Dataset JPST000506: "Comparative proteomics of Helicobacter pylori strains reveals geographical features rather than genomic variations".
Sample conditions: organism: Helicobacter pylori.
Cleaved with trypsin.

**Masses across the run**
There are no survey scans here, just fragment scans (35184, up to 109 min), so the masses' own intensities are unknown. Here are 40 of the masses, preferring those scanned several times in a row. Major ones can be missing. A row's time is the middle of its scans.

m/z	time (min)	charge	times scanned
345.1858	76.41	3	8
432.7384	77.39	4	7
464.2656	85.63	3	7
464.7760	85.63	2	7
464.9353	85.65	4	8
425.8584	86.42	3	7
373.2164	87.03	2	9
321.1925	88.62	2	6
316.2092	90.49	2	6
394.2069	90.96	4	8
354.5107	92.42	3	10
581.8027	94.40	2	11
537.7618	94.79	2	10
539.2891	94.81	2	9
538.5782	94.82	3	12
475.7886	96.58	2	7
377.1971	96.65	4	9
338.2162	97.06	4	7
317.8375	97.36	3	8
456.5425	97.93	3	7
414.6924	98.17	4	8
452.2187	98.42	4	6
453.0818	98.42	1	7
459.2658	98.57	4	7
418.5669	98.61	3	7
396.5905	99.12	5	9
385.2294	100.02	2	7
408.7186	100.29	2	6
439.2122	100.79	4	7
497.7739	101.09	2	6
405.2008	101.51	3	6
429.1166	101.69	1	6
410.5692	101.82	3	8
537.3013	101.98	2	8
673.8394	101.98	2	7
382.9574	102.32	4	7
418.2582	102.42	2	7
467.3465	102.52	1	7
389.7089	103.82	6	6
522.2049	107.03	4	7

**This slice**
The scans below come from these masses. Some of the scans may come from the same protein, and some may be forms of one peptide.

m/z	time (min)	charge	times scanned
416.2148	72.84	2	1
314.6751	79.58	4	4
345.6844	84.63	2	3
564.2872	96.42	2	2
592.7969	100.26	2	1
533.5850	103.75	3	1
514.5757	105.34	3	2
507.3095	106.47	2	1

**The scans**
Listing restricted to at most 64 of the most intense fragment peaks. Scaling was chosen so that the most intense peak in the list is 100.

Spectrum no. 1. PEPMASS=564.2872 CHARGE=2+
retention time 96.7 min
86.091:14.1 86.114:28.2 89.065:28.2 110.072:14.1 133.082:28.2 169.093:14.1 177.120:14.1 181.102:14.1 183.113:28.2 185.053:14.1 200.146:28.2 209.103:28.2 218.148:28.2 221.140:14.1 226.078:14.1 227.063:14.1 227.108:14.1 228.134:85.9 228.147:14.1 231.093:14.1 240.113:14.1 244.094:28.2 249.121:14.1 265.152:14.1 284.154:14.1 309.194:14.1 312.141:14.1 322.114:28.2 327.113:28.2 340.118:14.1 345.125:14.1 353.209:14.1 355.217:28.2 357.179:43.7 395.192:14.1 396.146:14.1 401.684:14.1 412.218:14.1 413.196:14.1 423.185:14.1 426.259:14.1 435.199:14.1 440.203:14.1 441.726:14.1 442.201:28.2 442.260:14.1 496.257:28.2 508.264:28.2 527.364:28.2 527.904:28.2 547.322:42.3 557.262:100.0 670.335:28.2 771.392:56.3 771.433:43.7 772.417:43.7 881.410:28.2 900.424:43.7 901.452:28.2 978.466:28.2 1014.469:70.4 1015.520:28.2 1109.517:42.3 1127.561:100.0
Peak annotations:
- 218.15: y2
- 355.22: y3
- 557.26: y5
- 670.34: y6
- 771.39: y7
- 900.42: y8
- 1014.47: y9
- 228.13: b2
- 357.18: b3
- 441.73: y8-H2O(2+)
- 442.20: y8-NH3(2+)
- 440.20: b4-H2O
- 200.15: a2
- 1127.56: parent
- 322.11: internal SDH-H2O
- 340.12: internal SDH
- 110.07: immonium H
Best match: LNETLSDHAK
Assignment confidence: very high
Source protein: NAD(P)H-dependent oxidoreductase (F7218_07480, A0A5M8VN75)

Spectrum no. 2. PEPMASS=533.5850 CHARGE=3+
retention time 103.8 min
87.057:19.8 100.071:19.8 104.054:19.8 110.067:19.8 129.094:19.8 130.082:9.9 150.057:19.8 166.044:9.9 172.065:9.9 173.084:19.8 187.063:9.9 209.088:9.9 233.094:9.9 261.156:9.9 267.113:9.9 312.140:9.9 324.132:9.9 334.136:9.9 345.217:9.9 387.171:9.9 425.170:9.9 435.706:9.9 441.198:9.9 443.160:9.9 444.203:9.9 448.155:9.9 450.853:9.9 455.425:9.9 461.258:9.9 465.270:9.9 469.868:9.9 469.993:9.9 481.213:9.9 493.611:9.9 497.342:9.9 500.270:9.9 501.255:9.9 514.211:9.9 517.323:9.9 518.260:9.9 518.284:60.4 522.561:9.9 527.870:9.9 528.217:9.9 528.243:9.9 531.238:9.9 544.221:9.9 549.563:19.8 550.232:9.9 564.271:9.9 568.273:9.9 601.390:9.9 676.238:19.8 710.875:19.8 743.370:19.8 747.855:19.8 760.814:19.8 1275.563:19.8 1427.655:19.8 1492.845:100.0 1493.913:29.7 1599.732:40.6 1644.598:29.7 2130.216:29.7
Peak annotations:
- 261.16: y2
- 461.26: y4
- 518.28: y5
- 1427.66: y13
- 172.07: b2
- 130.08: y1-NH3
- 500.27: y5-H2O
- 501.26: y5-NH3
- 87.06: a1
- 110.07: immonium H
Best match: NGEEH[Carbamidomethyl]SAEGLGTVNK
Assignment confidence: very low
Next best: [Carbamidomethyl]-NGEEHSAEGLGTVNK - very low; NGEEHSAE[Carbamidomethyl]GLGTVNK - very low
Positional isomers that this scan does not fully resolve.
Source protein: a variant or close relative of Hemolysin (F7218_05725, A0A1Q2RUL0), if the peptide is right

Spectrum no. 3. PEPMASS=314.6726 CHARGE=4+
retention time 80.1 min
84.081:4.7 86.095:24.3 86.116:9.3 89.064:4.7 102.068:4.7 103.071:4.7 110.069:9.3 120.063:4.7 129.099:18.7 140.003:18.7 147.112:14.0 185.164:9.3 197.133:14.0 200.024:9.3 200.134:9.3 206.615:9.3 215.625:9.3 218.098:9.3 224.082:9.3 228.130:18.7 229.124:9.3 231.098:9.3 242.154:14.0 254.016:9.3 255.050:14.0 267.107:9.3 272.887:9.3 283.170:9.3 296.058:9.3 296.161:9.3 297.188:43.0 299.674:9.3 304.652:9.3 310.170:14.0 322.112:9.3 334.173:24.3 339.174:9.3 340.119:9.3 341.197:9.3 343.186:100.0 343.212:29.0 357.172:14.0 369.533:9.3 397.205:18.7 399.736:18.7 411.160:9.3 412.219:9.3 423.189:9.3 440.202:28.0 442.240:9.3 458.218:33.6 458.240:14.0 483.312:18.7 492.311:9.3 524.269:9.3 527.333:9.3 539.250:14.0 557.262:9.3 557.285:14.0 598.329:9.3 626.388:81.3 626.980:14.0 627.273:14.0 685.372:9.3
Against scan 1, this peptide measures about 128.10 Da heavier. Recurring here: scan 1's b2 and b3. Shifted by that mass: that scan's y3 to 483.31 (y4 here), y5 to 685.37 (y6 here).
Peak annotations:
- 147.11: y1
- 483.31: y4
- 242.15: y4(2+)
- 598.33: y5
- 299.67: y5(2+)
- 685.37: y6
- 343.19: y6(2+)
- 229.12: y6(3+)
- 399.74: y7(2+)
- 228.13: b2
- 357.17: b3
- 458.22: b4
- 129.10: y1-H2O
- 334.17: y6-H2O(2+)
- 339.17: b3-H2O
- 440.20: b4-H2O
- 200.13: a2
- 310.17: parent-H2O(4+)
- 322.11: internal SDH-H2O
- 340.12: internal SDH
- 411.16: internal SDHA
- 84.08: immonium K-NH3
- 86.10: immonium L/I
- 110.07: immonium H
Best match: LNETLSDHAKK
Assignment confidence: very high
Source protein: NAD(P)H-dependent oxidoreductase (F7218_07480, A0A5M8VN75)

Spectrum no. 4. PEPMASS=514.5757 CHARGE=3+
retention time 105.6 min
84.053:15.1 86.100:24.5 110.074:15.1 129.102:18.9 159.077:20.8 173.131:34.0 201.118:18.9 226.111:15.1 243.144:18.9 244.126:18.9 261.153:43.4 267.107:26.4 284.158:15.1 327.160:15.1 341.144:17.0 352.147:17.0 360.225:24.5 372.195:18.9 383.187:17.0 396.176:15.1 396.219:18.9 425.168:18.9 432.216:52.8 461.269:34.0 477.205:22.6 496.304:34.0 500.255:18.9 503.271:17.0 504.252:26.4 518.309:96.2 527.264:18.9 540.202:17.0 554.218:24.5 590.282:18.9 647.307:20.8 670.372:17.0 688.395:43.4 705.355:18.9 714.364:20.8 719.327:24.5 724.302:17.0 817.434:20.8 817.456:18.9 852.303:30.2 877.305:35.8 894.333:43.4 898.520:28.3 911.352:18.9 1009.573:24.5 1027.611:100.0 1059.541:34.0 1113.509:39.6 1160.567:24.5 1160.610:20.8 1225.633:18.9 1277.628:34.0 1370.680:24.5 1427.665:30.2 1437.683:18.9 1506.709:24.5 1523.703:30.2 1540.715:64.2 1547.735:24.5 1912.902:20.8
Peak annotations:
- 261.15: y2
- 360.23: y3
- 461.27: y4
- 518.31: y5
- 688.40: y7
- 817.43: y8
- 1370.68: y13
- 1427.67: y14
- 714.36: y14(2+)
- 911.35: b9
- 129.10: y1-H2O
- 243.14: y2-H2O
- 244.13: y2-NH3
- 670.37: y7-H2O
- 705.36: y14-H2O(2+)
- 894.33: b9-NH3
Best match: NGEEHSAEGLGTVNK
Assignment confidence: very high
Source protein: a variant or close relative of Hemolysin (F7218_05725, A0A1Q2RUL0)

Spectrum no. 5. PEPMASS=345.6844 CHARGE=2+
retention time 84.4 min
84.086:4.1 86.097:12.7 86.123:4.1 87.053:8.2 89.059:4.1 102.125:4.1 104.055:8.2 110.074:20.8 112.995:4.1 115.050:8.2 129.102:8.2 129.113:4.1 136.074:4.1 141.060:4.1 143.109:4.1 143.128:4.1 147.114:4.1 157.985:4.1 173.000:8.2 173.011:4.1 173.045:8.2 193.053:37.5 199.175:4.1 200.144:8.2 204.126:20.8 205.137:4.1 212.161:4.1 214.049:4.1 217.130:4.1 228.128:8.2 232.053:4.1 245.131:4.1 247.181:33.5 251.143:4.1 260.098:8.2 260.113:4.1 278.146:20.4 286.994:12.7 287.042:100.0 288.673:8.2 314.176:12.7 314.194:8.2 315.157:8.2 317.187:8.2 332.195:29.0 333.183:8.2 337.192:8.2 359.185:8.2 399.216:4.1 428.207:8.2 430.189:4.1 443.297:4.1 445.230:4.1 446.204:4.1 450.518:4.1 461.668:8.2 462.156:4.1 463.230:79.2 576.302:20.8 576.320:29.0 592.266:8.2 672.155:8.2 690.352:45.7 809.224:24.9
Peak annotations:
- 147.11: y1
- 332.20: y3
- 463.23: y4
- 576.32: y5
- 288.67: y5(2+)
- 115.05: b2
- 228.13: b3
- 359.19: b4
- 129.10: y1-H2O
- 315.16: y3-NH3
- 445.23: y4-H2O
- 446.20: y4-NH3
- 87.05: a2
- 200.14: a3
- 86.10: immonium L/I
- 104.06: immonium M
Best match: GGLMQGK
Assignment confidence: very high
Source protein: NAD(P)H-dependent oxidoreductase (F7218_07480, A0A5M8VN75)

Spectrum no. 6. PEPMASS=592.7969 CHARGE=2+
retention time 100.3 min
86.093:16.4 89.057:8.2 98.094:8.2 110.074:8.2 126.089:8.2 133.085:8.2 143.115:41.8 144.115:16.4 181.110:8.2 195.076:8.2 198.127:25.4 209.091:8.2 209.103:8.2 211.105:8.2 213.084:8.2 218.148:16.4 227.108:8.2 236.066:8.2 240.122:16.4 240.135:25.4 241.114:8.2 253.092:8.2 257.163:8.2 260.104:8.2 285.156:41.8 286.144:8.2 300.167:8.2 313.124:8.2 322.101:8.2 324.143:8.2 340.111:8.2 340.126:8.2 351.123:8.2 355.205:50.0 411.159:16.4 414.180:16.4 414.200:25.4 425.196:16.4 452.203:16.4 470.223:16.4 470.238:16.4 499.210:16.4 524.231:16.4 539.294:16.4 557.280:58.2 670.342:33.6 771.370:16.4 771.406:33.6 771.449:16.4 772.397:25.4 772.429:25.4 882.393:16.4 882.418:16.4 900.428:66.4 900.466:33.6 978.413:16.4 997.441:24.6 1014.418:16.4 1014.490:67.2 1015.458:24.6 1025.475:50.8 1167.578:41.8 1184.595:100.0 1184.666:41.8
Against scan 1, this peptide measures about 57.02 Da heavier. Recurring here: scan 1's y2, y6, y7, y8 and y9. Shifted by that mass: that scan's b2 to 285.16, b3 to 414.20.
Peak annotations:
- 218.15: y2
- 355.21: y3
- 470.24: y4
- 557.28: y5
- 670.34: y6
- 771.41: y7
- 900.43: y8
- 1014.49: y9
- 285.16: b2
- 414.20: b3
- 882.42: y8-H2O
- 997.44: y9-NH3
- 143.12: a1
- 257.16: a2
- 1184.60: parent
- 340.13: internal SDH
- 411.16: internal SDHA
- 110.07: immonium H
- 772.40: y7+i
Best match: [Carbamidomethyl]-LNETLSDHAK
Assignment confidence: moderate
Source protein: NAD(P)H-dependent oxidoreductase (F7218_07480, A0A5M8VN75), if the peptide is right

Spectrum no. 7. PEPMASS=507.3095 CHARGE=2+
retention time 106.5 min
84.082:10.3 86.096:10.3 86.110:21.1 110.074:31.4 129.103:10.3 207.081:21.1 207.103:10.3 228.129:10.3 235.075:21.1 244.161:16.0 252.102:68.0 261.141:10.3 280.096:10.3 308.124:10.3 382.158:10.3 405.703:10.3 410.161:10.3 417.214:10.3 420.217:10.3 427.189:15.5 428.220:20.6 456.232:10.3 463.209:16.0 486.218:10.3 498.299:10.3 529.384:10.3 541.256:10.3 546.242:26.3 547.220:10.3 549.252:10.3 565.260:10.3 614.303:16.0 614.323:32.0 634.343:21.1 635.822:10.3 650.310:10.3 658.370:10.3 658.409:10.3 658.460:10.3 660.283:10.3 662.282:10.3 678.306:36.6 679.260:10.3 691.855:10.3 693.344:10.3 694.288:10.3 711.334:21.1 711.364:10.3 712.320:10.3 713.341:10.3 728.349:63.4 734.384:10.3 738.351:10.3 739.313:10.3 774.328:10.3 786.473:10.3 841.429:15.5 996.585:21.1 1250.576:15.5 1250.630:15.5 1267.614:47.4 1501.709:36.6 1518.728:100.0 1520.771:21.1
Peak annotations:
- 529.38: y4
- 658.41: y5
- 786.47: y6
- 228.13: b2
- 129.10: y1-H2O
- 498.30: parent-H2O(2+)
- 84.08: immonium K-NH3
- 86.10: immonium L/I
Best match: QVQEILRK
Assignment confidence: high
Source protein: Uncharacterized protein (C2842_04430, A0AAC8SB07)

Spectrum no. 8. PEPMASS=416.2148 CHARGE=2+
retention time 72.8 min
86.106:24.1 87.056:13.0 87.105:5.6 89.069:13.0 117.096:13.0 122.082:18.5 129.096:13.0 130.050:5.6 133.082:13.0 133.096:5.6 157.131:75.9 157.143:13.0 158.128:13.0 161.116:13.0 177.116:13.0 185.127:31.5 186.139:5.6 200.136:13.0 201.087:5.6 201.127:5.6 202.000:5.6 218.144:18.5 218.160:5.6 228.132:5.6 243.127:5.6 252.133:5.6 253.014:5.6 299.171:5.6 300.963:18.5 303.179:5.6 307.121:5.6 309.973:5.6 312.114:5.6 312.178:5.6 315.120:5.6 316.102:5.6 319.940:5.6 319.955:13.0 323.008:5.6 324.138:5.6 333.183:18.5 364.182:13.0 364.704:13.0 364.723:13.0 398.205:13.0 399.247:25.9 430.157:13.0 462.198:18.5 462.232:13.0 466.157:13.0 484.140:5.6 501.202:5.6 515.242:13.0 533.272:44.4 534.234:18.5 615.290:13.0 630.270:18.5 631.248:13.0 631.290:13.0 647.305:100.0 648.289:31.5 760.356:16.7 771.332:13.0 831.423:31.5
Peak annotations:
- 218.14: y2
- 333.18: y3
- 462.23: y4
- 533.27: y5
- 647.31: y6
- 760.36: y7
- 185.13: b2
- 299.17: b3
- 201.13: y2-NH3
- 515.24: y5-H2O
- 630.27: y6-NH3
- 157.13: a2
- 831.42: parent
- 430.16: internal NAED
- 87.06: immonium N
Best match: ALNAEDAK
Assignment confidence: very high
Source protein: DUF1104 domain-containing protein (HPATCC43504_00918, A0AAD1DAZ3)

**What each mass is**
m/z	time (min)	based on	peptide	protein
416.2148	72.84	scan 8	ALNAEDAK	DUF1104 domain-containing protein (A0AAD1DAZ3)
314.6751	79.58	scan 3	LNETLSDHAKK	NAD(P)H-dependent oxidoreductase (A0A5M8VN75)
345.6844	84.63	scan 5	GGLMQGK	NAD(P)H-dependent oxidoreductase (A0A5M8VN75)
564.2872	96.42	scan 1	LNETLSDHAK	NAD(P)H-dependent oxidoreductase (A0A5M8VN75)
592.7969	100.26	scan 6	[Carbamidomethyl]-LNETLSDHAK (uncertain)	NAD(P)H-dependent oxidoreductase (A0A5M8VN75), if the peptide is right
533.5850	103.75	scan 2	NGEEH[Carbamidomethyl]SAEGLGTVNK (only a guess)	a variant or close relative of Hemolysin (A0A1Q2RUL0), if the peptide is right
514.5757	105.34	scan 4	NGEEHSAEGLGTVNK	a variant or close relative of Hemolysin (A0A1Q2RUL0)
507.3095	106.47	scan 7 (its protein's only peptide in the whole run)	QVQEILRK	Uncharacterized protein (A0AAC8SB07) (rests on one peptide)

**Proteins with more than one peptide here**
- Scans 1, 3 and 5: 3 peptides of NAD(P)H-dependent oxidoreductase (F7218_07480, A0A5M8VN75). These scans cover residues 20-30 and 111-117 of its 194 residues. Scan 6 may belong here too.